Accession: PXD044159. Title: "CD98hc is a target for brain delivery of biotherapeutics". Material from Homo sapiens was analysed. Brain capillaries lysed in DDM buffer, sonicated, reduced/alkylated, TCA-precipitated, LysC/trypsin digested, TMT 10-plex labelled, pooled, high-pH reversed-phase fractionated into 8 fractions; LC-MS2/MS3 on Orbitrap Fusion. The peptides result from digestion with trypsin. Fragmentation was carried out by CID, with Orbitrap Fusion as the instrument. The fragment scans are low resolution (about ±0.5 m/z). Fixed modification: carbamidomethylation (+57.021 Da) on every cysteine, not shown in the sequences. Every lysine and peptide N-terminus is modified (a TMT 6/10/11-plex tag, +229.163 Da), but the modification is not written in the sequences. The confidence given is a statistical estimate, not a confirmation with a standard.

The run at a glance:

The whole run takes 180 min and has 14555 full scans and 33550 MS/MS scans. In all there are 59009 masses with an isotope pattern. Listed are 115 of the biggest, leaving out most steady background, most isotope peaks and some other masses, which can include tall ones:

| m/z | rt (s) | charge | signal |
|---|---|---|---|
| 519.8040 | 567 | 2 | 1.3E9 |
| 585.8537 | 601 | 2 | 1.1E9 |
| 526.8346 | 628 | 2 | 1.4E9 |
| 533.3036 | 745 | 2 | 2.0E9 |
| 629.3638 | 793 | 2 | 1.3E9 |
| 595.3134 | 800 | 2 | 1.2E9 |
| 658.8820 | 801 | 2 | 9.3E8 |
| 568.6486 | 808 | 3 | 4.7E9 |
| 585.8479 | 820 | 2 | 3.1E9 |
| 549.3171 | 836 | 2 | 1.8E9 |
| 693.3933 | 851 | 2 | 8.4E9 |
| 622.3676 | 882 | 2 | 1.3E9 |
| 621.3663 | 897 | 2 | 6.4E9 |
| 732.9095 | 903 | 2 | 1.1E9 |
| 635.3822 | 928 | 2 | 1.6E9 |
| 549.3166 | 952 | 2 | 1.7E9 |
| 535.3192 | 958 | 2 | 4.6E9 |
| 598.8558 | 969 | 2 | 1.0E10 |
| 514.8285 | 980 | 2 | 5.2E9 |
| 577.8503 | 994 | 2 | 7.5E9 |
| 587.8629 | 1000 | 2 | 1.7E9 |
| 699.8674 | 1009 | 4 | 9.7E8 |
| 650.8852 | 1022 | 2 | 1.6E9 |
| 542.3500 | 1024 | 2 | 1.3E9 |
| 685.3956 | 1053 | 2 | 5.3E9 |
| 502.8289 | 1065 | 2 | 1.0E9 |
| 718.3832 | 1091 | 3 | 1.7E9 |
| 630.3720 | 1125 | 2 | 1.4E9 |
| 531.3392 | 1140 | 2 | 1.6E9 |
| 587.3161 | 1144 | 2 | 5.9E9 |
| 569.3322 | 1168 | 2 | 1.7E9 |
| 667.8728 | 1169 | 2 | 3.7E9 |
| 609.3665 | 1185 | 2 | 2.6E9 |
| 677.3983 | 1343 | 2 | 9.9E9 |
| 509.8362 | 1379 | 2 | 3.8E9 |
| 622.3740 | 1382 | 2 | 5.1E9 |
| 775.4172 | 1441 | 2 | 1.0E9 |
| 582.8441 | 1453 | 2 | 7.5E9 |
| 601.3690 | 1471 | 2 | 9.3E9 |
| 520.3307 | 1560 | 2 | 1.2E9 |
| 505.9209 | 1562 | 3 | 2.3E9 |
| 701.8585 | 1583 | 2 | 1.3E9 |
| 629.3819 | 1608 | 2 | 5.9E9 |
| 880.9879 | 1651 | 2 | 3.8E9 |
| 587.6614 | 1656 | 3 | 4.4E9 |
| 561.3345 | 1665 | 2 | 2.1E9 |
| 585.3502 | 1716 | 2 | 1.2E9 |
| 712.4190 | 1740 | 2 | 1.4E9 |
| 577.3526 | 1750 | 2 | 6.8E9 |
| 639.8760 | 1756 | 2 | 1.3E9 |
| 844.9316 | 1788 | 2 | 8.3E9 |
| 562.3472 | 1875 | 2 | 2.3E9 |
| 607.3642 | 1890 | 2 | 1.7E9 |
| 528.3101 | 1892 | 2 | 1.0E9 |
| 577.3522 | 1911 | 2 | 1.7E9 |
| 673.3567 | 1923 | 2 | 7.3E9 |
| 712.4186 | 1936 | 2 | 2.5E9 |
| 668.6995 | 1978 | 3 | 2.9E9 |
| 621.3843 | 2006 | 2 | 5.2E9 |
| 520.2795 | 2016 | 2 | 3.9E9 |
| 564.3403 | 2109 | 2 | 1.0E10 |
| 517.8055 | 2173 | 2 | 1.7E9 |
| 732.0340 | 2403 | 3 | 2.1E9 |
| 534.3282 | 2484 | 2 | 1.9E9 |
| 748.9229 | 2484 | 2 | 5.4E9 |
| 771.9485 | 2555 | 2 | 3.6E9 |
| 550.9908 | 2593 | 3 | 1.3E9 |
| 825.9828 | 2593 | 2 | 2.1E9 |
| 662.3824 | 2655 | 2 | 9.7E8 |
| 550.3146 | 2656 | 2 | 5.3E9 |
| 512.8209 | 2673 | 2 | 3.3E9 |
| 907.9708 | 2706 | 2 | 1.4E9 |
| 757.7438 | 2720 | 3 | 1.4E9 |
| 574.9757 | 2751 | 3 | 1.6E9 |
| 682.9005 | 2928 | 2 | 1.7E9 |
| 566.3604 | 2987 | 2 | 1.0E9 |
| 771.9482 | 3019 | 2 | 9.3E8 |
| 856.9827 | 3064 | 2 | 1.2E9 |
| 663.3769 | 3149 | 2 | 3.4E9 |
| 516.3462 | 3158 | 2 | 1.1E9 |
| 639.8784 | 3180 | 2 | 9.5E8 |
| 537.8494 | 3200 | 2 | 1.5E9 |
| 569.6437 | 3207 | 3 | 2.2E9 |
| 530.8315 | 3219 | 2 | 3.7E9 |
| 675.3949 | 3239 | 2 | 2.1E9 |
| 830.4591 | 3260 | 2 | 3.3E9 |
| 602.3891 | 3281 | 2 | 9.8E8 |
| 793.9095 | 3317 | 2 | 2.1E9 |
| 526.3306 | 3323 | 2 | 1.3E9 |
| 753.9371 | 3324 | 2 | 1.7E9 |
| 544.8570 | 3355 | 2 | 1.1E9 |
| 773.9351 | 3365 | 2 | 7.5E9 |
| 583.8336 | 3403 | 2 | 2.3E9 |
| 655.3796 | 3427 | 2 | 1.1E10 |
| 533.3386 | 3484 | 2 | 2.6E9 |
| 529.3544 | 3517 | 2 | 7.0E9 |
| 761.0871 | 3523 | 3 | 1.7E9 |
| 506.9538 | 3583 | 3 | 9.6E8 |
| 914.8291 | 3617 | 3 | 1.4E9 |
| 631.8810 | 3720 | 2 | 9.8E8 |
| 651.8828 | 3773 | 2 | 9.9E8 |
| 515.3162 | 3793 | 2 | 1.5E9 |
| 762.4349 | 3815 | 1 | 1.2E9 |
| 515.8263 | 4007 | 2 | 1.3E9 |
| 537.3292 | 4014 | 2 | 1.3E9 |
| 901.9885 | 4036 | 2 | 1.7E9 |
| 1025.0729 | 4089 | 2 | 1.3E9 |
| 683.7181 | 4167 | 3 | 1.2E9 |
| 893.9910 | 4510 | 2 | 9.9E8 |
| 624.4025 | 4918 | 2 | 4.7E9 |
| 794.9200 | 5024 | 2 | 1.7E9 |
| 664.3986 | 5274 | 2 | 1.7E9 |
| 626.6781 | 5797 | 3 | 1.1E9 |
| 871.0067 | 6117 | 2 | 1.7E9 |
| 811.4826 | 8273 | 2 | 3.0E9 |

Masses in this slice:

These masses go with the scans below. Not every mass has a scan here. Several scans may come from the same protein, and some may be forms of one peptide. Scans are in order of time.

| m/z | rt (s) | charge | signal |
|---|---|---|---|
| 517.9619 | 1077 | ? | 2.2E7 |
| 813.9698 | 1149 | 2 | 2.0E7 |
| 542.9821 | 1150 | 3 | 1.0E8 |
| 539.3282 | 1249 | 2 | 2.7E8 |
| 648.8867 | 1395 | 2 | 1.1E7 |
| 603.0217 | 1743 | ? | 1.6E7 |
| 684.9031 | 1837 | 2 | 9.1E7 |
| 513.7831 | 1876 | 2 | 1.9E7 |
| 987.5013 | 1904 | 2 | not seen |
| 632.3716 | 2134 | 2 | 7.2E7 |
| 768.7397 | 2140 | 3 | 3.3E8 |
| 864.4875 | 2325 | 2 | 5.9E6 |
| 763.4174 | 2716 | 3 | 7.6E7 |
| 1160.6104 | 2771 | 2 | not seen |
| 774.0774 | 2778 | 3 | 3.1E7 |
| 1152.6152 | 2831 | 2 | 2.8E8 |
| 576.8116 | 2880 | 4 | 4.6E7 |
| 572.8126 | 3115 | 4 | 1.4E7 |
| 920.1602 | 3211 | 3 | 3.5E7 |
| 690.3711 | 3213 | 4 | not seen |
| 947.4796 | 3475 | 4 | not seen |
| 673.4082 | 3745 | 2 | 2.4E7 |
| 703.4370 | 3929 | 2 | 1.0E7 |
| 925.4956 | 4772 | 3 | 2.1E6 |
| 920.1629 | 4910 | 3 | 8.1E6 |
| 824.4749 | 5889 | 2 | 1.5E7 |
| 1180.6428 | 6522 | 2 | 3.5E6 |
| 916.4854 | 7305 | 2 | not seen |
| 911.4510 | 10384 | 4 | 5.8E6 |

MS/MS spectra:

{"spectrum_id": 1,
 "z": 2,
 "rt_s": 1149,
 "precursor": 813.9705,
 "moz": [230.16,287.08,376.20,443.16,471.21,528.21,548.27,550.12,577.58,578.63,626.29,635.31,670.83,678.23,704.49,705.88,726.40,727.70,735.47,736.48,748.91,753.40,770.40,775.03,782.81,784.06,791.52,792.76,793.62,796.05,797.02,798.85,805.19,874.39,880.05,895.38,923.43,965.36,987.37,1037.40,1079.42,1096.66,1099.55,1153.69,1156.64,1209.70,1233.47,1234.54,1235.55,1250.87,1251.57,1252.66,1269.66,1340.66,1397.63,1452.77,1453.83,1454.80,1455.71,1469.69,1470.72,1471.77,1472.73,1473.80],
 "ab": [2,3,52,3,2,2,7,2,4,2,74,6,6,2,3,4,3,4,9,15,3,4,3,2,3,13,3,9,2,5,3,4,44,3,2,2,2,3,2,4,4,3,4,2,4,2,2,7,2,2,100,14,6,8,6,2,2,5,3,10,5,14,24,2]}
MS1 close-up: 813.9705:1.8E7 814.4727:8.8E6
Peak identities: 376.20 y1 +K; 548.27 y3 +GD; 704.49 y4 +R; 874.39 y6 +GI; 1099.55 y8 +PQ; 1156.64 y9 +G; 1340.66 y11 +PS; 670.83 y11^2; 287.08 b1 +G; 471.21 b3 +PS; 528.21 b4 +G; 753.40 b6 +PQ; 923.43 b8 +GI; 1079.42 b9 +R; 1251.57 b11 +GD; 626.29 b11^2; 735.47 b6-H2O; 1234.54 b11-NH3; 443.16 a3; 805.19 p-H2O^2; 1235.55 b11-NH3 isotope; 1252.66 b11 isotope
Possible identities:
1. GPSGPQGIRGDK	secure

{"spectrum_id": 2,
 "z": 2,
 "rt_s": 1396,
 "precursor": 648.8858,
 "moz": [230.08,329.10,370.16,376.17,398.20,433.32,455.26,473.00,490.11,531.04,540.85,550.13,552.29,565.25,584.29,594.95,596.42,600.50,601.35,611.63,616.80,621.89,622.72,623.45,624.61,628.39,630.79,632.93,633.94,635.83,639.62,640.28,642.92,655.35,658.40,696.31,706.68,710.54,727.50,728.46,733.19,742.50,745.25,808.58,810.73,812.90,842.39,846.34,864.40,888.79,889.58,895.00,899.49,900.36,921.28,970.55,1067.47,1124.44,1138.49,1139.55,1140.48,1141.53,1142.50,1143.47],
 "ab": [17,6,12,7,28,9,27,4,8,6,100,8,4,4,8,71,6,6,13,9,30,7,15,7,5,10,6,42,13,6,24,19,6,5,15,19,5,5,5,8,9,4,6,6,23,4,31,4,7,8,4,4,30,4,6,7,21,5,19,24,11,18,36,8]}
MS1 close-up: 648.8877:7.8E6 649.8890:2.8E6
Peak identities: 376.17 y1 +K; 433.32 y2 +G; 601.35 y4 +PA; 658.40 y5 +G; 842.39 y7 +PS; 899.49 y8 +G; 970.55 y9 +A; 398.20 b2 +PA; 455.26 b3 +G; 552.29 b4 +P; 696.31 b6 +SG; 864.40 b8 +PA; 584.29 y4-NH3; 727.50 y6-H2O; 728.46 y6-NH3; 846.34 b8-H2O; 370.16 a2; 900.36 y8 isotope
Possible identities:
1. PAGPSGPAGK	secure

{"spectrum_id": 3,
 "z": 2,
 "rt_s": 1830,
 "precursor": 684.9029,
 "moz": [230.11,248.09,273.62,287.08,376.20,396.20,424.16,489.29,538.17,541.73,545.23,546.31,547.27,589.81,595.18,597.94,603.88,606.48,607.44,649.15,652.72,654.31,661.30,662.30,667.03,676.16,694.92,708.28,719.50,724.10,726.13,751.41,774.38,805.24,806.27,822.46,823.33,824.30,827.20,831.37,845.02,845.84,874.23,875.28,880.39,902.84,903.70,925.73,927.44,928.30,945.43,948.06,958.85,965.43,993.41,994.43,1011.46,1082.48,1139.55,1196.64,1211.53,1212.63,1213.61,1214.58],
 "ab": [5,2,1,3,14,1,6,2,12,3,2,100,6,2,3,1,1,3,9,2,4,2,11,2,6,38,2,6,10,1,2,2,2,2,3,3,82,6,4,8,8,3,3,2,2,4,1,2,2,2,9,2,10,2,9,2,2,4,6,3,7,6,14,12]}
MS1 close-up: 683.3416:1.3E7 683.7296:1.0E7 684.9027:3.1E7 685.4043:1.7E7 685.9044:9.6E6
Peak identities: 376.20 y1 +K; 489.29 y2 +L; 546.31 y3 +G; 661.30 y4 +D; 831.37 y6 +GL; 945.43 y7 +N; 1082.48 y8 +H; 541.73 y8^2; 287.08 b1 +G; 424.16 b2 +H; 538.17 b3 +N; 595.18 b4 +G; 708.28 b5 +L; 823.33 b6 +D; 880.39 b7 +G; 993.41 b8 +L; 927.44 y7-H2O; 806.27 b6-NH3; 676.16 p-H2O^2; 547.27 y3 isotope; 662.30 y4 isotope; 824.30 b6 isotope; 994.43 b8 isotope
Possible identities:
1. GHNGLDGLK	secure

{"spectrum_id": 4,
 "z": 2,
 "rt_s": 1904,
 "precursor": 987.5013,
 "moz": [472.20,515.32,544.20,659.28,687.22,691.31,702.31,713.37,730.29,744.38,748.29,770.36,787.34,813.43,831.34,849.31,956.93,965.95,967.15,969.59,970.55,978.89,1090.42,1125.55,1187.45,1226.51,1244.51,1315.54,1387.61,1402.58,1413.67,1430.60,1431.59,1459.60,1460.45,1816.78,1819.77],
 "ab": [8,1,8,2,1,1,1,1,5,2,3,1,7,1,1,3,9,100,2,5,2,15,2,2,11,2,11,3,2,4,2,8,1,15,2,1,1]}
Peak identities: 659.28 y7; 730.29 y8 +A; 787.34 y9 +G; 472.20 y10^2 +R; 544.20 y12^2 +GS; 1187.45 b10; 1244.51 b11 +G; 1315.54 b12 +A; 1402.58 b13 +S; 1459.60 b14 +G; 1226.51 b11-H2O; 1460.45 b14 isotope
Possible identities:
1. AGVM[Oxidation]GP[Oxidation]P[Oxidation]GSRGASGP[Oxidation]AGVR	outside chance

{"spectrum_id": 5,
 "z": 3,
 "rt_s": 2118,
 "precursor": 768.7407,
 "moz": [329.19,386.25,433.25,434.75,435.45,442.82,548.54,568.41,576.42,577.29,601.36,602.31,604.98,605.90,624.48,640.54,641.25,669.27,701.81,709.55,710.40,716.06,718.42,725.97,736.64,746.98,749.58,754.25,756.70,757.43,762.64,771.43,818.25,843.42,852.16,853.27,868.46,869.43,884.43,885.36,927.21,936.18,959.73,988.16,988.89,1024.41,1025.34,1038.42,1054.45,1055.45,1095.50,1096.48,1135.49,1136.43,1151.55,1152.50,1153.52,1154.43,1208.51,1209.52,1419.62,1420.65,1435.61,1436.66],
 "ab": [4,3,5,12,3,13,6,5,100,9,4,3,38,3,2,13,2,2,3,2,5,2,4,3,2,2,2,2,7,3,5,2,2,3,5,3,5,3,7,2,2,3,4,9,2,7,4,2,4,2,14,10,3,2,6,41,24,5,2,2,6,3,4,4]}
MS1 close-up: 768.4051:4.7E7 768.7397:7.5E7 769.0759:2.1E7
Peak identities: 433.25 y2 +GK; 601.36 y4 +PA; 771.43 y6 +P[Oxidation]G; 386.25 y6^2; 884.43 y7 +P[Oxidation]; 442.82 y7^2; 1054.45 y9 +P[Oxidation]G; 1151.55 y10 +P; 576.42 y10^2; 1208.51 y11 +G; 604.98 y11^2; 1135.49 b11-H2O; 701.81 b14-H2O^2; 843.42 b17-H2O^2; 885.36 y7 isotope; 1055.45 y9 isotope; 1136.43 b11-H2O isotope; 1209.52 y11 isotope
Possible identities:
1. TGPP[Oxidation]GPSGISGPP[Oxidation]GP[Oxidation]P[Oxidation]GPAGK	outside chance
2. TGPP[Oxidation]GPSGISGP[Oxidation]P[Oxidation]GPP[Oxidation]GPAGK	outside chance

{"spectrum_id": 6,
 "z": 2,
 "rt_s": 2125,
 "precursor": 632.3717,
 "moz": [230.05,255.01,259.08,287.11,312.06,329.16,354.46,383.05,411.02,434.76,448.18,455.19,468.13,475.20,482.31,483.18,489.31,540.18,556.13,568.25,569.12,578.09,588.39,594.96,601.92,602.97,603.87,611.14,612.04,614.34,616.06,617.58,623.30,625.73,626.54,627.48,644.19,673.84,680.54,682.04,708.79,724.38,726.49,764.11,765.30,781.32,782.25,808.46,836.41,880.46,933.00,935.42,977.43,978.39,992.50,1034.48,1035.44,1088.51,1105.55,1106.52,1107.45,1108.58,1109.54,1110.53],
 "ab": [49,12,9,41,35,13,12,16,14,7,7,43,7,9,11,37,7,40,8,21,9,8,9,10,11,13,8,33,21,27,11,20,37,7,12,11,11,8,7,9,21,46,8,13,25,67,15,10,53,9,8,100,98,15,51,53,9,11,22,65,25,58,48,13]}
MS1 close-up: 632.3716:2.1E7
Peak identities: 329.16 y3 +GPR; 556.13 y6 +GAV; 724.38 y8 +PA; 781.32 y9 +G; 880.46 y10 +V; 977.43 y11 +P; 489.31 y11^2; 287.11 b1 +G; 483.18 b3 +PV; 540.18 b4 +G; 765.30 b7 +PAG; 836.41 b8 +A; 935.42 b9 +V; 992.50 b10 +G; 255.01 y2-NH3; 312.06 y3-NH3; 259.08 a1; 455.19 a3; 623.30 p-H2O^2; 782.25 y9 isotope; 978.39 y11 isotope
Possible identities:
1. GPVGPAGAVGPR	secure

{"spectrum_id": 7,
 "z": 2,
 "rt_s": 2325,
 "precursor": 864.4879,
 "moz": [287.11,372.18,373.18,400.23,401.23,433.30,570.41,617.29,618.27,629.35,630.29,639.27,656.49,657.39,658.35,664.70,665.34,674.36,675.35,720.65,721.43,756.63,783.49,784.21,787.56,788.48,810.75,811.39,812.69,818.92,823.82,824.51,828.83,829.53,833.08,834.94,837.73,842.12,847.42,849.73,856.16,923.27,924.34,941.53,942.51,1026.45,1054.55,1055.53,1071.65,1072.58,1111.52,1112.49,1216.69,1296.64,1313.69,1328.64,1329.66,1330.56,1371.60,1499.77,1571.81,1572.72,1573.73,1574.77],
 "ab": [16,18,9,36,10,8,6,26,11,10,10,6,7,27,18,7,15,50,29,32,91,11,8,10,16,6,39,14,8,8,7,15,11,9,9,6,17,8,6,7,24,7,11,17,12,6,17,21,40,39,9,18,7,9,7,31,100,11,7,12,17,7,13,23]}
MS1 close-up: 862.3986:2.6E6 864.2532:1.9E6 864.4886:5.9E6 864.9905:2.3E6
Peak identities: 433.30 y2 +GK; 617.29 y4 +P[Oxidation]A; 674.36 y5 +G; 787.56 y6 +I; 1071.65 y9 +P[Oxidation]GN; 1328.64 y12 +P[Oxidation]GS; 665.34 y12^2; 721.43 y13^2 +L; 287.11 b1 +G; 400.23 b2 +L; 570.41 b4 +P[Oxidation]G; 657.39 b5 +S; 1054.55 b9; 1111.52 b10 +G; 639.27 b5-H2O; 924.34 b8-NH3; 372.18 a2; 629.35 a5; 1026.45 a9; 941.53 b8 or y8-NH3; 401.23 b2 isotope; 618.27 y4 isotope; 788.48 y6 isotope
Possible identities:
1. GLP[Oxidation]GSP[Oxidation]GNIGP[Oxidation]AGK	favoured

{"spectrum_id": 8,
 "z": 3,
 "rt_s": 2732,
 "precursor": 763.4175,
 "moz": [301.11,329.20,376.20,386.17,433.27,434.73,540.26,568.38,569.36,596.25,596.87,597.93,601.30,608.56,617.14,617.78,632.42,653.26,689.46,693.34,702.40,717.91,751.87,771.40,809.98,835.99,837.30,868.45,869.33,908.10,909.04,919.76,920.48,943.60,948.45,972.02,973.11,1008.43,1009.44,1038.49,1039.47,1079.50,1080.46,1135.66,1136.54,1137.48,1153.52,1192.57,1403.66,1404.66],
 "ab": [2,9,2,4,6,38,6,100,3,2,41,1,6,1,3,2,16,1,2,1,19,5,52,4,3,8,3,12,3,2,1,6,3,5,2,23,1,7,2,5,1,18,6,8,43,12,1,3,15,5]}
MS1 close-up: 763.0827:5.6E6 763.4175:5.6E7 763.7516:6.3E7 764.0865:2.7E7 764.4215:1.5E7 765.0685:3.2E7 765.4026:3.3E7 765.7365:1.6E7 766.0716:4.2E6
Peak identities: 376.20 y1 +K; 433.27 y2 +G; 601.30 y4 +PA; 771.40 y6 +P[Oxidation]G; 386.17 y6^2; 868.45 y7 +P; 434.73 y7^2; 1038.49 y9 +P[Oxidation]G; 1135.66 y10 +P; 568.38 y10^2; 1192.57 y11 +G; 596.87 y11^2; 1153.52 b11; 869.33 y7 isotope; 1039.47 y9 isotope
Possible identities:
1. TGPP[Oxidation]GPSGISGPP[Oxidation]GPP[Oxidation]GPAGK	favoured

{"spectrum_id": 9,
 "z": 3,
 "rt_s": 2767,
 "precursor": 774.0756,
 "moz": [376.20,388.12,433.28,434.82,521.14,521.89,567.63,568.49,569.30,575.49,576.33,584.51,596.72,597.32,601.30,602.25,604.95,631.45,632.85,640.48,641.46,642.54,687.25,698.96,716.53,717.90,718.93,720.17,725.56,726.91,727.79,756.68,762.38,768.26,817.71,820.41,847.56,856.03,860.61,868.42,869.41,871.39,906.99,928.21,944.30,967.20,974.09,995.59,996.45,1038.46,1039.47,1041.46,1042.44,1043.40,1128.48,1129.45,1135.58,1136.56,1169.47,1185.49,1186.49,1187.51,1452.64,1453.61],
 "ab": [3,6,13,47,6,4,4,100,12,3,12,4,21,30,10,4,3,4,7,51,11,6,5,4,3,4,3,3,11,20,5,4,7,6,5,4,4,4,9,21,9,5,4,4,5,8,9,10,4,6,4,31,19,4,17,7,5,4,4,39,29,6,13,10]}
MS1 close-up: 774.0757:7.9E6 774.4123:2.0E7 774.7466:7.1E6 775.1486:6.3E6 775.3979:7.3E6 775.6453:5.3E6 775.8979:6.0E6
Peak identities: 376.20 y1 +K; 433.28 y2 +G; 601.30 y4 +PA; 868.42 y7 +PP[Oxidation]G; 434.82 y7^2; 1038.46 y9 +P[Oxidation]G; 1135.58 y10 +P; 568.49 y10^2; 597.32 y11^2 +G; 640.48 y12^2 +S; 725.56 y14^2 +GI; 995.59 y20^2; 388.12 b2 +TG; 871.39 b7; 1041.46 b9 +GI; 1128.48 b10 +S; 1185.49 b11 +G; 1452.64 b14 +PP[Oxidation]G; 726.91 b14^2; 860.61 b17^2 +PP[Oxidation]G; 944.30 b19^2 +PA; 632.85 b12-H2O^2; 717.90 b14-H2O^2; 602.25 y4 isotope; 869.41 y7 isotope; 1039.47 y9 isotope; 1042.44 b9 isotope; 1129.45 b10 isotope; 1186.49 b11 isotope; 1453.61 b14 isotope
Possible identities:
1. TGP[Oxidation]P[Oxidation]GP[Oxidation]SGISGPP[Oxidation]GPP[Oxidation]GPAGK	favoured

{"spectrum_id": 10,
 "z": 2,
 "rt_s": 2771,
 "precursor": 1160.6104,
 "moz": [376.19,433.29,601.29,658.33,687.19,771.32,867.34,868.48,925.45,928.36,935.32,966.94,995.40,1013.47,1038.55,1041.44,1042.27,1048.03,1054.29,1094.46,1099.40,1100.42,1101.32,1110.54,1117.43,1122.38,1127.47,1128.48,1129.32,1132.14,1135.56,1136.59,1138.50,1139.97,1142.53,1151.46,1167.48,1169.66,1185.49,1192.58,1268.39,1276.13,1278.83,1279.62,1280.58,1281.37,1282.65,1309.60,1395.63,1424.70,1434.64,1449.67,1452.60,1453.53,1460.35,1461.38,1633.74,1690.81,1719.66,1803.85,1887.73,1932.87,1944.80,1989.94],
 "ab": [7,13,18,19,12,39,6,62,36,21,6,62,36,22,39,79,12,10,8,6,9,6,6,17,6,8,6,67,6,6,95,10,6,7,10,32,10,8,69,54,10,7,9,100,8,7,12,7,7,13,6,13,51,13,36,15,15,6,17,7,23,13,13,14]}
Peak identities: 376.19 y1 +K; 433.29 y2 +G; 601.29 y4 +PA; 658.33 y5 +G; 771.32 y6 +P[Oxidation]; 868.48 y7 +P; 925.45 y8 +G; 1038.55 y9 +P[Oxidation]; 1135.56 y10 +P; 1192.58 y11 +G; 1279.62 y12 +S; 1449.67 y14 +GI; 1932.87 y19; 966.94 y19^2; 1989.94 y20 +G; 995.40 y20^2; 928.36 b8; 1041.44 b9 +I; 1128.48 b10 +S; 1185.49 b11 +G; 1282.65 b12 +P; 1395.63 b13 +P[Oxidation]; 1452.60 b14 +G; 1719.66 b17 +PP[Oxidation]G; 1887.73 b19 +PA; 1944.80 b20 +G; 1110.54 b10-H2O; 1167.48 b11-H2O; 1434.64 b14-H2O; 1013.47 a9; 1424.70 a14; 1151.46 p-H2O^2; 1042.27 b9 isotope; 1129.32 b10 isotope; 1136.59 y10 isotope; 1280.58 y12 isotope; 1453.53 b14 isotope
Possible identities:
1. TGP[Oxidation]P[Oxidation]GP[Oxidation]SGISGPP[Oxidation]GPP[Oxidation]GPAGK	favoured

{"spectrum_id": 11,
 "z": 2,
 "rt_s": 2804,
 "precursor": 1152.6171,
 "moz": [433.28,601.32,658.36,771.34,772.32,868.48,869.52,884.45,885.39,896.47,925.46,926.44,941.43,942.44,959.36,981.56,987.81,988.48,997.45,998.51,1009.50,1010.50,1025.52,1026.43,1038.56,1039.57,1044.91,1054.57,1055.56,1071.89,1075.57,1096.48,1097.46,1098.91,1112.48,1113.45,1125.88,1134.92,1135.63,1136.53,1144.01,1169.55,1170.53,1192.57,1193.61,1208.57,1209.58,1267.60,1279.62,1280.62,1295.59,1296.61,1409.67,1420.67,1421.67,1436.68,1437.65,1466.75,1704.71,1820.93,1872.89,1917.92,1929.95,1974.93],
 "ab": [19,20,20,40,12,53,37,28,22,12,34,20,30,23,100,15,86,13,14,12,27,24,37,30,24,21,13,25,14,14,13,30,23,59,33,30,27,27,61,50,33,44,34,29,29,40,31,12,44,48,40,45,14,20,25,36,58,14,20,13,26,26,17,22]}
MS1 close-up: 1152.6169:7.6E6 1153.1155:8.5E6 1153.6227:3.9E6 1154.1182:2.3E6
Peak identities: 433.28 y2 +GK; 601.32 y4 +PA; 658.36 y5 +G; 771.34 y6 +P[Oxidation]; 868.48 y7 +P; 925.46 y8 +G; 1038.56 y9 +P[Oxidation]; 1135.63 y10 +P; 1192.57 y11 +G; 1279.62 y12 +S; 959.36 y19^2; 987.81 y20^2 +G; 1025.52 b9; 1112.48 b10 +S; 1169.55 b11 +G; 1436.68 b14 +PP[Oxidation]G; 884.45 a8; 997.45 a9; 772.32 y6 isotope; 869.52 y7 isotope; 926.44 y8 isotope; 1026.43 b9 isotope; 1136.53 y10 isotope; 1170.53 b11 isotope
Possible identities:
1. TGPP[Oxidation]GP[Oxidation]SGISGPP[Oxidation]GPP[Oxidation]GPAGK	outside chance
2. TGP[Oxidation]P[Oxidation]GPSGISGPP[Oxidation]GPP[Oxidation]GPAGK	outside chance
3. TGPP[Oxidation]GPSGISGP[Oxidation]P[Oxidation]GPP[Oxidation]GPAGK	outside chance

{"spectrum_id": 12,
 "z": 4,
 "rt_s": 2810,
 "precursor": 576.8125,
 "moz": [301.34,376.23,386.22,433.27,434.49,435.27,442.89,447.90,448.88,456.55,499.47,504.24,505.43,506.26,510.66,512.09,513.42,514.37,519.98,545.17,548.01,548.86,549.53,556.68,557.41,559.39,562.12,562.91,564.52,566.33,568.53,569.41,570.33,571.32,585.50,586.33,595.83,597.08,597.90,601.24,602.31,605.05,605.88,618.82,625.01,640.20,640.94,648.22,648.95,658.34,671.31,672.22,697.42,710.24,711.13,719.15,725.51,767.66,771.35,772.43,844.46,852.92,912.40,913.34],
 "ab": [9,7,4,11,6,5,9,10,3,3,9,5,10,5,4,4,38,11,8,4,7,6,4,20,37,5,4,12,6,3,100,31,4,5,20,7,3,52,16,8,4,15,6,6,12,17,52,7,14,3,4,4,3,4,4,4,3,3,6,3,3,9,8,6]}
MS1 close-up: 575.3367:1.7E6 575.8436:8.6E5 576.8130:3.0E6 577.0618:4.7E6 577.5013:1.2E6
Peak identities: 376.23 y1 +K; 433.27 y2 +G; 504.24 y3 +A; 601.24 y4 +P; 301.34 y4^2; 658.34 y5 +G; 771.35 y6 +P[Oxidation]; 519.98 y9^2 +P[Oxidation]GP; 568.53 y10^2 +P; 597.08 y11^2 +G; 640.20 y12^2 +S; 725.51 y14^2 +GI; 671.31 b5; 912.40 b8 +PSG; 513.42 b9^2 +I; 556.68 b10^2 +S; 585.50 b11^2 +G; 852.92 b17^2; 625.01 b12-H2O^2; 602.31 y4 isotope; 772.43 y6 isotope
Possible identities:
1. TGP[Oxidation]P[Oxidation]GPSGISGPP[Oxidation]GPP[Oxidation]GPAGK	uncertain
2. TGPP[Oxidation]GP[Oxidation]SGISGPP[Oxidation]GPP[Oxidation]GPAGK	outside chance
3. TGP[Oxidation]P[Oxidation]GPSGISGPPGP[Oxidation]P[Oxidation]GPAGK	outside chance

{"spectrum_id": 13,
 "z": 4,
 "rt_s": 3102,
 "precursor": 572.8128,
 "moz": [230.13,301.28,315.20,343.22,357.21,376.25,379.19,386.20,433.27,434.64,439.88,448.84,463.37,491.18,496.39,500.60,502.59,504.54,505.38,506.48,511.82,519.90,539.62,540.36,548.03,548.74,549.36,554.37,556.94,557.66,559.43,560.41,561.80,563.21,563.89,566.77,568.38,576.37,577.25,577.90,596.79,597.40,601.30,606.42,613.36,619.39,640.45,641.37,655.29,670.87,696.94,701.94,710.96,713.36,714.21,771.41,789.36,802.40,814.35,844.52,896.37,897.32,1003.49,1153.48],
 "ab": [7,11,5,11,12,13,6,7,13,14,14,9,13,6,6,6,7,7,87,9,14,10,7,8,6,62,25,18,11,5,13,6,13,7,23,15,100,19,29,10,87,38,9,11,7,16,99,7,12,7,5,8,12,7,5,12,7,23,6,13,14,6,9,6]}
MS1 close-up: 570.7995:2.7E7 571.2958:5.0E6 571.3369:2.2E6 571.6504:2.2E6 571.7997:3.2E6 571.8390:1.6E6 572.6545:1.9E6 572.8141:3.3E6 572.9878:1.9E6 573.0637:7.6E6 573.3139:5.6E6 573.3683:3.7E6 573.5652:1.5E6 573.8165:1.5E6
Peak identities: 376.25 y1 +K; 433.27 y2 +G; 601.30 y4 +PA; 301.28 y4^2; 771.41 y6 +P[Oxidation]G; 386.20 y6^2; 463.37 y8^2 +GP; 519.90 y9^2 +P[Oxidation]; 596.79 y11^2 +GP; 640.45 y12^2 +S; 696.94 y13^2 +I; 655.29 b5; 896.37 b8 +PSG; 505.38 b9^2 +I; 548.74 b10^2 +S; 1153.48 b11 +G; 577.25 b11^2; 710.96 b14^2 +PP[Oxidation]G; 844.52 b17^2 +PP[Oxidation]G; 701.94 b14-H2O^2; 897.32 b8 isotope
Possible identities:
1. TGPP[Oxidation]GPSGISGPP[Oxidation]GPP[Oxidation]GPAGK	uncertain
2. TGPP[Oxidation]GPSGISGP[Oxidation]PGPP[Oxidation]GPAGK	outside chance

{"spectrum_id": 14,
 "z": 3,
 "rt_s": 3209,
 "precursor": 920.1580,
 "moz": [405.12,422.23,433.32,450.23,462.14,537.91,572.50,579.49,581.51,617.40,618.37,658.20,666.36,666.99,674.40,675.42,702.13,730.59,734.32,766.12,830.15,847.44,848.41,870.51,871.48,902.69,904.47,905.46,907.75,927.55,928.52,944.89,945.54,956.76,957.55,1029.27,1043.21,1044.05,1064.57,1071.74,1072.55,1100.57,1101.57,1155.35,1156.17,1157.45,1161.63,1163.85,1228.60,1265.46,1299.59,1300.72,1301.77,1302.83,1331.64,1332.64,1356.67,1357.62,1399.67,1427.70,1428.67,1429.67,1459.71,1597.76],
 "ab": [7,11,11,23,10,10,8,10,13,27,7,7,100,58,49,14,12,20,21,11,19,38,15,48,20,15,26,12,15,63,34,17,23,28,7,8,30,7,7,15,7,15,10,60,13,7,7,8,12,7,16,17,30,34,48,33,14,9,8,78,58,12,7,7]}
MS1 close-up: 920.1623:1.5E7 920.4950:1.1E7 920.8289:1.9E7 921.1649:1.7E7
Peak identities: 433.32 y2 +GK; 617.40 y4 +P[Oxidation]A; 674.40 y5 +G; 870.51 y7 +PV; 927.55 y8 +G; 1064.57 y9 +H; 1161.63 y10 +P; 581.51 y10^2; 1331.64 y12 +P[Oxidation]G; 666.36 y12^2; 702.13 y13^2 +A; 1459.71 y14 +G; 730.59 y14^2; 766.12 y15^2 +A; 830.15 y17^2 +GA; 956.76 y20^2 +GPV; 1155.35 y24^2; 450.23 b2 +GY; 734.32 b5 +P[Oxidation]GN; 847.44 b6 +I; 904.47 b7 +G; 1100.57 b9 +PV; 579.49 b10^2 +G; 1228.60 b11 +A; 1299.59 b12 +A; 1356.67 b13 +G; 1427.70 b14 +A; 1597.76 b16 +P[Oxidation]G; 944.89 b19^2 +PHG; 1043.21 b21^2 +PV; 1071.74 b22^2 +G; 1163.85 b24^2 +P[Oxidation]A; 422.23 a2; 618.37 y4 isotope; 675.42 y5 isotope; 848.41 b6 isotope; 871.48 y7 isotope; 905.46 b7 isotope; 928.52 y8 isotope; 1101.57 b9 isotope; 1332.64 y12 isotope; 1357.62 b13 isotope; 1428.67 b14 isotope
Possible identities:
1. GYP[Oxidation]GNIGPVGAAGAP[Oxidation]GPHGPVGP[Oxidation]AGK	favoured

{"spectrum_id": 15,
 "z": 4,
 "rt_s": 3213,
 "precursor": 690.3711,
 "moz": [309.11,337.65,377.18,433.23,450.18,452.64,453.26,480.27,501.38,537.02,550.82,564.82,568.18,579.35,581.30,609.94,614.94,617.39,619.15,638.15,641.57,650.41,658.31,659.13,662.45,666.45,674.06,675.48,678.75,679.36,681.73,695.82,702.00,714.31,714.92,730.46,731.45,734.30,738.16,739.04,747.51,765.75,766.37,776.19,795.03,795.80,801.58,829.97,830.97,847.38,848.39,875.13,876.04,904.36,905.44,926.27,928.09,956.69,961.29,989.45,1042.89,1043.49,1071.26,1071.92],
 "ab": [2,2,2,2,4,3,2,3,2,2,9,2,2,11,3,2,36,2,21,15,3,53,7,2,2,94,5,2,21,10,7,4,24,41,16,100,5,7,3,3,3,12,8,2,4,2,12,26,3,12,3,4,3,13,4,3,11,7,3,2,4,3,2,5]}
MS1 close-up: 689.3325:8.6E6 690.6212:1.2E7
Peak identities: 433.23 y2 +GK; 617.39 y4 +P[Oxidation]A; 666.45 y12^2; 702.00 y13^2 +A; 730.46 y14^2 +G; 765.75 y15^2 +A; 801.58 y16^2 +A; 829.97 y17^2 +G; 928.09 y19^2 +PV; 619.15 y19^3; 956.69 y20^2 +G; 638.15 y20^3; 450.18 b2 +GY; 734.30 b5 +P[Oxidation]GN; 847.38 b6 +I; 904.36 b7 +G; 550.82 b9^2 +PV; 579.35 b10^2 +G; 614.94 b11^2 +A; 650.41 b12^2 +A; 678.75 b13^2 +G; 714.31 b14^2 +A; 848.39 b6 isotope; 905.44 b7 isotope
Possible identities:
1. GYP[Oxidation]GNIGPVGAAGAP[Oxidation]GPHGPVGP[Oxidation]AGK	favoured

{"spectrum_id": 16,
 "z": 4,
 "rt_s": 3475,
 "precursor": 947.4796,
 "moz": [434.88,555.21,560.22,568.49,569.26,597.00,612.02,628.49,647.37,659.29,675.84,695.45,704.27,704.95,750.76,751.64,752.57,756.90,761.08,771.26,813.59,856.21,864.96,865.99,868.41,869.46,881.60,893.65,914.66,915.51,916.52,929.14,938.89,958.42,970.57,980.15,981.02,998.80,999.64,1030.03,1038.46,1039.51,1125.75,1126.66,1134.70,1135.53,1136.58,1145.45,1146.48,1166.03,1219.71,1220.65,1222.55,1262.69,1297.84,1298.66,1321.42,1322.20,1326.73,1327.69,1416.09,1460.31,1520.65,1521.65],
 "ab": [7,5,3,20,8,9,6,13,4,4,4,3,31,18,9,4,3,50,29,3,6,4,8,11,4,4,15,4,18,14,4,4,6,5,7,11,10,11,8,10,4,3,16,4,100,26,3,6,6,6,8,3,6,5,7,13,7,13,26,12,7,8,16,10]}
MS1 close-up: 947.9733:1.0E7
Peak identities: 771.26 y6; 868.41 y7 +P; 434.88 y7^2; 1038.46 y9 +P[Oxidation]G; 568.49 y10^2 +P; 597.00 y11^2 +G; 1030.03 y21^2; 914.66 b8; 1219.71 b11 +TGF; 864.96 b17^2; 1326.73 b28^2; 1460.31 b31^2 +PP[Oxidation]G; 1262.69 y12-NH3; 1220.65 b11 isotope
Possible identities:
1. GDGGPPGM[Oxidation]TGFPGAAGRTGPPGP[Oxidation]SGISGPP[Oxidation]GPP[Oxidation]GPAGK	outside chance
2. GDGGPPGM[Oxidation]TGFPGAAGRTGP[Oxidation]PGPSGISGPP[Oxidation]GPP[Oxidation]GPAGK	outside chance

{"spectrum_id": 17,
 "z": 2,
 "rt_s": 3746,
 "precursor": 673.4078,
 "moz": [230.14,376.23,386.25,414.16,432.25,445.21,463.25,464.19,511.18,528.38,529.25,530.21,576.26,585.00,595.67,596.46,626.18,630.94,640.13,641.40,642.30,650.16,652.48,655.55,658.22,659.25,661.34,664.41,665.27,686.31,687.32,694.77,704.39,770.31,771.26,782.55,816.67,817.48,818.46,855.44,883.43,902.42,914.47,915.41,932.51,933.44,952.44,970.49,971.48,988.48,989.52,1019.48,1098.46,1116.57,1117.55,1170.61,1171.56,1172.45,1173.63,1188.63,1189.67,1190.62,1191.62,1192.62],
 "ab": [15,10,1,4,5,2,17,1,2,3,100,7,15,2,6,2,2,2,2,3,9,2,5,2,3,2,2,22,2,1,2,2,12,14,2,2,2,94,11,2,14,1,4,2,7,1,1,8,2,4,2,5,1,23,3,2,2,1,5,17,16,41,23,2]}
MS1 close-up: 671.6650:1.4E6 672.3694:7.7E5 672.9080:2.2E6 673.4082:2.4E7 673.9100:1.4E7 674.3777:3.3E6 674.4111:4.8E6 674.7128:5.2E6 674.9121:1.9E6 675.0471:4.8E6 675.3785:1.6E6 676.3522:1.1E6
Peak identities: 376.23 y1 +K; 463.25 y2 +S; 576.26 y3 +L; 704.39 y4 +Q; 817.48 y5 +L; 932.51 y6 +D; 1019.48 y7 +S; 414.16 b2 +PS; 529.25 b3 +D; 642.30 b4 +L; 770.31 b5 +Q; 883.43 b6 +L; 970.49 b7 +S; 687.32 y4-NH3; 914.47 y6-H2O; 511.18 b3-H2O; 952.44 b7-H2O; 386.25 a2; 664.41 p-H2O^2; 464.19 y2 isotope; 530.21 b3 isotope; 771.26 b5 isotope; 818.46 y5 isotope; 933.44 y6 isotope; 971.48 b7 isotope
Possible identities:
1. PSDLQLSK	secure

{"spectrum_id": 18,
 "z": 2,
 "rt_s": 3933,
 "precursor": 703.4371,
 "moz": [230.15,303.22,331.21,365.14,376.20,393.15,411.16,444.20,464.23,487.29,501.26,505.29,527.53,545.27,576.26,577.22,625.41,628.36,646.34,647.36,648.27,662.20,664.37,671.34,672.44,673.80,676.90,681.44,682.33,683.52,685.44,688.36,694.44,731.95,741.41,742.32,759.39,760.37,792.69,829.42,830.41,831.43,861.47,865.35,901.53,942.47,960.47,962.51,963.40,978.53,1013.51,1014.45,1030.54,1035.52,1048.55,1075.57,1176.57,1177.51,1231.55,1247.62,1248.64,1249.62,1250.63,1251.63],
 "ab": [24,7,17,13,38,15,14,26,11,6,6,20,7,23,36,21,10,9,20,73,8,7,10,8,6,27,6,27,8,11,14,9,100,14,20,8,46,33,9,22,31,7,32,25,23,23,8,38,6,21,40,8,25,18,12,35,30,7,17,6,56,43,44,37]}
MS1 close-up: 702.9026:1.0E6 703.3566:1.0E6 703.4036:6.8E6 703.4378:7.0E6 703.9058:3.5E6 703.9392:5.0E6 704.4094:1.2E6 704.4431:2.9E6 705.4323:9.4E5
Peak identities: 376.20 y1 +K; 505.29 y2 +E; 576.26 y3 +A; 647.36 y4 +A; 760.37 y5 +I; 861.47 y6 +T; 962.51 y7 +T; 1075.57 y8 +L; 331.21 b1 +T; 444.20 b2 +L; 545.27 b3 +T; 646.34 b4 +T; 759.39 b5 +I; 830.41 b6 +A; 901.53 b7 +A; 1030.54 b8 +E; 487.29 y2-H2O; 628.36 b4-H2O; 741.41 b5-H2O; 303.22 a1; 694.44 p-H2O^2; 648.27 y4 isotope; 742.32 b5-H2O isotope; 831.43 b6 isotope; 963.40 y7 isotope
Possible identities:
1. TLTTIAAEK	secure

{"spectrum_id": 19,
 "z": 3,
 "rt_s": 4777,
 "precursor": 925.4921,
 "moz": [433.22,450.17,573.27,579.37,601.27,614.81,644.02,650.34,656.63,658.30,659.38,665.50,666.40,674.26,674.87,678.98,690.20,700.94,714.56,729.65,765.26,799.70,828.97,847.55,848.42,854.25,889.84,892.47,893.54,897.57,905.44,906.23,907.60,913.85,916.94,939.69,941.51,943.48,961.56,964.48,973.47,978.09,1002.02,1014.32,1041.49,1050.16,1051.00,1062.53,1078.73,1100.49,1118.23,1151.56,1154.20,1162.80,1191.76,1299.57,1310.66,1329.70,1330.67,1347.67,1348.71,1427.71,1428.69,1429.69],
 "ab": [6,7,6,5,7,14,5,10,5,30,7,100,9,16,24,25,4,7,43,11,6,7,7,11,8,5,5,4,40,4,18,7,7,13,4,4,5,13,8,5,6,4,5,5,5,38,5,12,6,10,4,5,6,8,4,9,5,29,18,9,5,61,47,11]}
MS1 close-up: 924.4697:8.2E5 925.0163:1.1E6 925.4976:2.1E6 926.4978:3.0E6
Peak identities: 433.22 y2 +GK; 674.26 y5 +GP[Oxidation]A; 943.48 y8 +GP[Oxidation]V; 1347.67 y12; 964.48 y20^2; 450.17 b2 +GY; 847.55 b6; 1100.49 b9 +GPV; 614.81 b11^2 +GA; 1299.57 b12 +A; 650.34 b12^2; 678.98 b13^2 +G; 1427.71 b14 +A; 714.56 b14^2; 1062.53 y9-H2O; 1329.70 y12-H2O; 848.42 b6 isotope; 1330.67 y12-H2O isotope; 1348.71 y12 isotope; 1428.69 b14 isotope
Possible identities:
1. GYP[Oxidation]GNIGPVGAAGAP[Oxidation]GPHGP[Oxidation]VGP[Oxidation]AGK	outside chance
2. GYP[Oxidation]GNIGPVGAAGAP[Oxidation]GP[Oxidation]HGP[Oxidation]VGPAGK	outside chance

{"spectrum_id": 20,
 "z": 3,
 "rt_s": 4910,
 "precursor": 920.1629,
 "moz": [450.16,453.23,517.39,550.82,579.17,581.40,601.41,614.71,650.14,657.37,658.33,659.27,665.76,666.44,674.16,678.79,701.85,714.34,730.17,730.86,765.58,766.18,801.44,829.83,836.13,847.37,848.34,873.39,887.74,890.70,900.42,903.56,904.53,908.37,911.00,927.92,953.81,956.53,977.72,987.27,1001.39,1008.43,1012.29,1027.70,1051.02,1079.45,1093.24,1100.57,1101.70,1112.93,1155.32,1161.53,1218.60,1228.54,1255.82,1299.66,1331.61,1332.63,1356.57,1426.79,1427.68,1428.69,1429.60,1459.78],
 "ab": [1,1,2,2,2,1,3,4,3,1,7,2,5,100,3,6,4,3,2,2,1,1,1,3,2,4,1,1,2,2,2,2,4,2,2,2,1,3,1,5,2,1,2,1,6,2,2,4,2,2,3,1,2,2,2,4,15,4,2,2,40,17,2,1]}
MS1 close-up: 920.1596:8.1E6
Peak identities: 601.41 y4; 658.33 y5 +G; 1331.61 y12; 666.44 y12^2; 701.85 y13^2 +A; 1459.78 y14 +G; 829.83 y17^2 +GAA; 956.53 y20^2 +GPV; 847.37 b6; 904.53 b7 +G; 1100.57 b9 +PV; 1228.54 b11 +GA; 1299.66 b12 +A; 678.79 b13^2 +G; 1427.68 b14 +A; 714.34 b14^2; 1051.02 b21^2; 659.27 y5 isotope; 848.34 b6 isotope; 1101.70 b9 isotope; 1332.63 y12 isotope; 1428.69 b14 isotope
Possible identities:
1. GYP[Oxidation]GNIGPVGAAGAP[Oxidation]GP[Oxidation]HGPVGPAGK	outside chance
2. GYP[Oxidation]GNIGPVGAAGAP[Oxidation]GPHGP[Oxidation]VGPAGK	outside chance

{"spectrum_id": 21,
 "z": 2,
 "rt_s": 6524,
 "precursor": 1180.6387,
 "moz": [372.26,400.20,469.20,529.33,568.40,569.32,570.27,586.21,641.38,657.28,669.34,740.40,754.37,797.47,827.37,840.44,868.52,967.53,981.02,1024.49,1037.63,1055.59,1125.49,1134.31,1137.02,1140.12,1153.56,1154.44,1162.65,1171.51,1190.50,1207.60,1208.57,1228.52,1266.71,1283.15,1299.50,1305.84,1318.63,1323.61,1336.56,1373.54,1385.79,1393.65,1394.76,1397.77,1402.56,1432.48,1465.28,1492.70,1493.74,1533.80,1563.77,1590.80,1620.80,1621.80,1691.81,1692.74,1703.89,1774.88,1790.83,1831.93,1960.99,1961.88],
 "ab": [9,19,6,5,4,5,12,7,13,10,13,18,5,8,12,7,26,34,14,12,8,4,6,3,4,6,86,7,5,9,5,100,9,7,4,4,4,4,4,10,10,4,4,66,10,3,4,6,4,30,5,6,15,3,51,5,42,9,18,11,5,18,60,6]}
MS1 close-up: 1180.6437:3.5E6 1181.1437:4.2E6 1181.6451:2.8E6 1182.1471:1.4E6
Peak identities: 529.33 y5; 586.21 y6 +G; 657.28 y7 +A; 827.37 y9 +GI; 1207.60 y13; 1336.56 y14 +E; 1393.65 y15 +G; 1492.70 y16 +V; 1563.77 y17 +A; 1620.80 y18 +G; 1691.81 y19 +A; 1790.83 y20 +V; 1960.99 y22 +P[Oxidation]G; 981.02 y22^2; 400.20 b2 +GL; 570.27 b4 +P[Oxidation]G; 669.34 b5 +V; 740.40 b6 +A; 797.47 b7 +G; 868.52 b8 +A; 967.53 b9 +V; 1024.49 b10 +G; 1153.56 b11 +E; 1266.71 b12 +P[Oxidation]; 1323.61 b13 +G; 1533.80 b15 +PL; 1590.80 b16 +G; 1703.89 b17 +I; 1774.88 b18 +A; 1831.93 b19 +G; 569.32 y6-NH3; 1190.50 y13-NH3; 1318.63 y14-H2O; 1402.56 b14-H2O; 372.26 a2; 641.38 a5; 840.44 a8; 1125.49 a11; 1171.51 p-H2O^2; 1154.44 b11 isotope; 1208.57 y13 isotope; 1394.76 y15 isotope; 1493.74 y16 isotope; 1621.80 y18 isotope; 1692.74 y19 isotope; 1961.88 y22 isotope
Possible identities:
1. GLP[Oxidation]GVAGAVGEP[Oxidation]GPLGIAGP[Oxidation]P[Oxidation]GAR	favoured

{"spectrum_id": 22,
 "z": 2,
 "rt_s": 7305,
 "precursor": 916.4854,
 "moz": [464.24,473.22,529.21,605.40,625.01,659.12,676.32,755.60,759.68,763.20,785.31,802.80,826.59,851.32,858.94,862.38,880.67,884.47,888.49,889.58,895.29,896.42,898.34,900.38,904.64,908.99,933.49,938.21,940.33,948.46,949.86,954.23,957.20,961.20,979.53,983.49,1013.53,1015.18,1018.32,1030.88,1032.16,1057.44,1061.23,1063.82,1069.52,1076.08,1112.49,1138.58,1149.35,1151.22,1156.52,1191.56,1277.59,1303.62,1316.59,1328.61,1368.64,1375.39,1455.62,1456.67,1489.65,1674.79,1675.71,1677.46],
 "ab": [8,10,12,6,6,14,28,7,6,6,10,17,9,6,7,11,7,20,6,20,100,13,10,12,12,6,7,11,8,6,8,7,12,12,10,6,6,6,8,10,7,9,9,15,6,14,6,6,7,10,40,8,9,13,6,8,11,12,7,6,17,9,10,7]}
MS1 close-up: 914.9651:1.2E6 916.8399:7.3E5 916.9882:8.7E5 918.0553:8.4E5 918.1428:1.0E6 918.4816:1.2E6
Peak identities: 605.40 y4; 1368.64 y11; 1455.62 y12 +S; 464.24 b2 +FS; 862.38 b6; 1328.61 b10; 1456.67 b12 +AG; 676.32 b4 or y5; 1156.52 y9 or b8
Possible identities:
1. FSPDGEFFATAGK	probable

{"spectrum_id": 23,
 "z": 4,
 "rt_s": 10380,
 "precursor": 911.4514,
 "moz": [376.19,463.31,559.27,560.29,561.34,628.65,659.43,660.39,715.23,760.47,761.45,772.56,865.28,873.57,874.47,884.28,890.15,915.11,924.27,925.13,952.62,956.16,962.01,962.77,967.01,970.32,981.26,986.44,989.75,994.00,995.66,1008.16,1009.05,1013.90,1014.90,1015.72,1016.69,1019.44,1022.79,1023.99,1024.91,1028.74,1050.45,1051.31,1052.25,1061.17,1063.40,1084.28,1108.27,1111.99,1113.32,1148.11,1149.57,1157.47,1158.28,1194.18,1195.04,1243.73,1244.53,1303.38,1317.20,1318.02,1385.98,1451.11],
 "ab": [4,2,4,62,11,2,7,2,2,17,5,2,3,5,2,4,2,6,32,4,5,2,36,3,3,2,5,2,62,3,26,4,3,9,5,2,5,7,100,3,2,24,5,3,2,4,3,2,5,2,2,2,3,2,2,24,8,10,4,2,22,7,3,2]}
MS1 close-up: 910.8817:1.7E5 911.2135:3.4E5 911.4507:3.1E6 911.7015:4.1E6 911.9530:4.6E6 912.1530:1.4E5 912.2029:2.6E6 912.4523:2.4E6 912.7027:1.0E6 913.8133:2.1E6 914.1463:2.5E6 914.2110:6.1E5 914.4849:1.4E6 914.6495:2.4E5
Peak identities: 376.19 y1 +K; 463.31 y2 +S; 560.29 y3 +P; 659.43 y4 +V; 760.47 y5 +T; 873.57 y6 +L; 1149.57 b8; 994.00 b14^2; 1194.18 b18^2; 1243.73 b19^2 +V; 1317.20 b20^2 +F; 924.27 b21^3 +H; 962.01 b22^3 +L; 995.66 y16-H2O^2 or b23^3; 1028.74 b24^3 or y24-H2O^3; 561.34 y3 isotope; 660.39 y4 isotope; 761.45 y5 isotope; 874.47 y6 isotope
Possible identities:
1. SPQETYDVYCYVDHLDGDVFHLTVPSK	secure

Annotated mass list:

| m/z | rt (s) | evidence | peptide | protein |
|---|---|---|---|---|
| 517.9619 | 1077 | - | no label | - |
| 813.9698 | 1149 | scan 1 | GPSGPQGIRGDK | COL1A2 |
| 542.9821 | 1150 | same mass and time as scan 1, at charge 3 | GPSGPQGIRGDK | COL1A2 |
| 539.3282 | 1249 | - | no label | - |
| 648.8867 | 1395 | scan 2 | PAGPSGPAGK | COL1A2 |
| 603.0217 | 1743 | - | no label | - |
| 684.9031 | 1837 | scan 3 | GHNGLDGLK | COL1A2 |
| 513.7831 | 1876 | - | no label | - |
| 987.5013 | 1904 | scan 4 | AGVM[Oxidation]GP[Oxidation]P[Oxidation]GSRGASGP[Oxidation]AGVR (only a guess) | COL1A2, if the peptide is right |
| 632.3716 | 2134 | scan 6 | GPVGPAGAVGPR | COL1A2 |
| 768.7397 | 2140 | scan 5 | TGPP[Oxidation]GPSGISGPP[Oxidation]GP[Oxidation]P[Oxidation]GPAGK (only a guess) | COL1A2, if the peptide is right |
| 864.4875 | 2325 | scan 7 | GLP[Oxidation]GSP[Oxidation]GNIGP[Oxidation]AGK (uncertain) | COL1A2, if the peptide is right |
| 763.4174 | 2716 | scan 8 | TGPP[Oxidation]GPSGISGPP[Oxidation]GPP[Oxidation]GPAGK (uncertain) | COL1A2, if the peptide is right |
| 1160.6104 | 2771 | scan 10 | TGP[Oxidation]P[Oxidation]GP[Oxidation]SGISGPP[Oxidation]GPP[Oxidation]GPAGK (uncertain) | COL1A2, if the peptide is right |
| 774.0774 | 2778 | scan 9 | TGP[Oxidation]P[Oxidation]GP[Oxidation]SGISGPP[Oxidation]GPP[Oxidation]GPAGK (uncertain) | COL1A2, if the peptide is right |
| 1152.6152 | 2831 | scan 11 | TGPP[Oxidation]GP[Oxidation]SGISGPP[Oxidation]GPP[Oxidation]GPAGK (only a guess) | COL1A2, if the peptide is right |
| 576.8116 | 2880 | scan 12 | TGP[Oxidation]P[Oxidation]GPSGISGPP[Oxidation]GPP[Oxidation]GPAGK (uncertain) | COL1A2, if the peptide is right |
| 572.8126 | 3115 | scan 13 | TGPP[Oxidation]GPSGISGPP[Oxidation]GPP[Oxidation]GPAGK (uncertain) | COL1A2, if the peptide is right |
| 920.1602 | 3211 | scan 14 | GYP[Oxidation]GNIGPVGAAGAP[Oxidation]GPHGPVGP[Oxidation]AGK (uncertain) | COL1A2, if the peptide is right |
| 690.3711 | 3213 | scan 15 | GYP[Oxidation]GNIGPVGAAGAP[Oxidation]GPHGPVGP[Oxidation]AGK (uncertain) | COL1A2, if the peptide is right |
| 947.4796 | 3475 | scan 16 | GDGGPPGM[Oxidation]TGFPGAAGRTGPPGP[Oxidation]SGISGPP[Oxidation]GPP[Oxidation]GPAGK (only a guess) | COL1A2, if the peptide is right |
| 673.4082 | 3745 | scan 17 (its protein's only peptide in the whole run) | PSDLQLSK | MLC1 (rests on one peptide) |
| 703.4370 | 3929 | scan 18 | TLTTIAAEK | STOM |
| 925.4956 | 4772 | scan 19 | GYP[Oxidation]GNIGPVGAAGAP[Oxidation]GPHGP[Oxidation]VGP[Oxidation]AGK (only a guess) | COL1A2, if the peptide is right |
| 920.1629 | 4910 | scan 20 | GYP[Oxidation]GNIGPVGAAGAP[Oxidation]GP[Oxidation]HGPVGPAGK (only a guess) | COL1A2, if the peptide is right |
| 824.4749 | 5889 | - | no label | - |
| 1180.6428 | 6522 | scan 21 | GLP[Oxidation]GVAGAVGEP[Oxidation]GPLGIAGP[Oxidation]P[Oxidation]GAR (uncertain) | COL1A2, if the peptide is right |
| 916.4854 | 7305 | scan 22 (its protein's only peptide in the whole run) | FSPDGEFFATAGK | DMXL1 (rests on one peptide) |
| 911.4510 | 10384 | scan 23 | SPQETYDVYCYVDHLDGDVFHLTVPSK | VCAN |

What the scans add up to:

- Scans 1, 2, 3 and 6: 4 peptides of Collagen alpha-2(I) chain (COL1A2, P08123). These scans cover residues 181-189, 985-1008 and 1055-1064 of its 1366 residues. Scans 4, 5, 7, 8, 9, 10, 11, 12, 13, 14, 15, 16, 19, 20 and 21 may belong here too.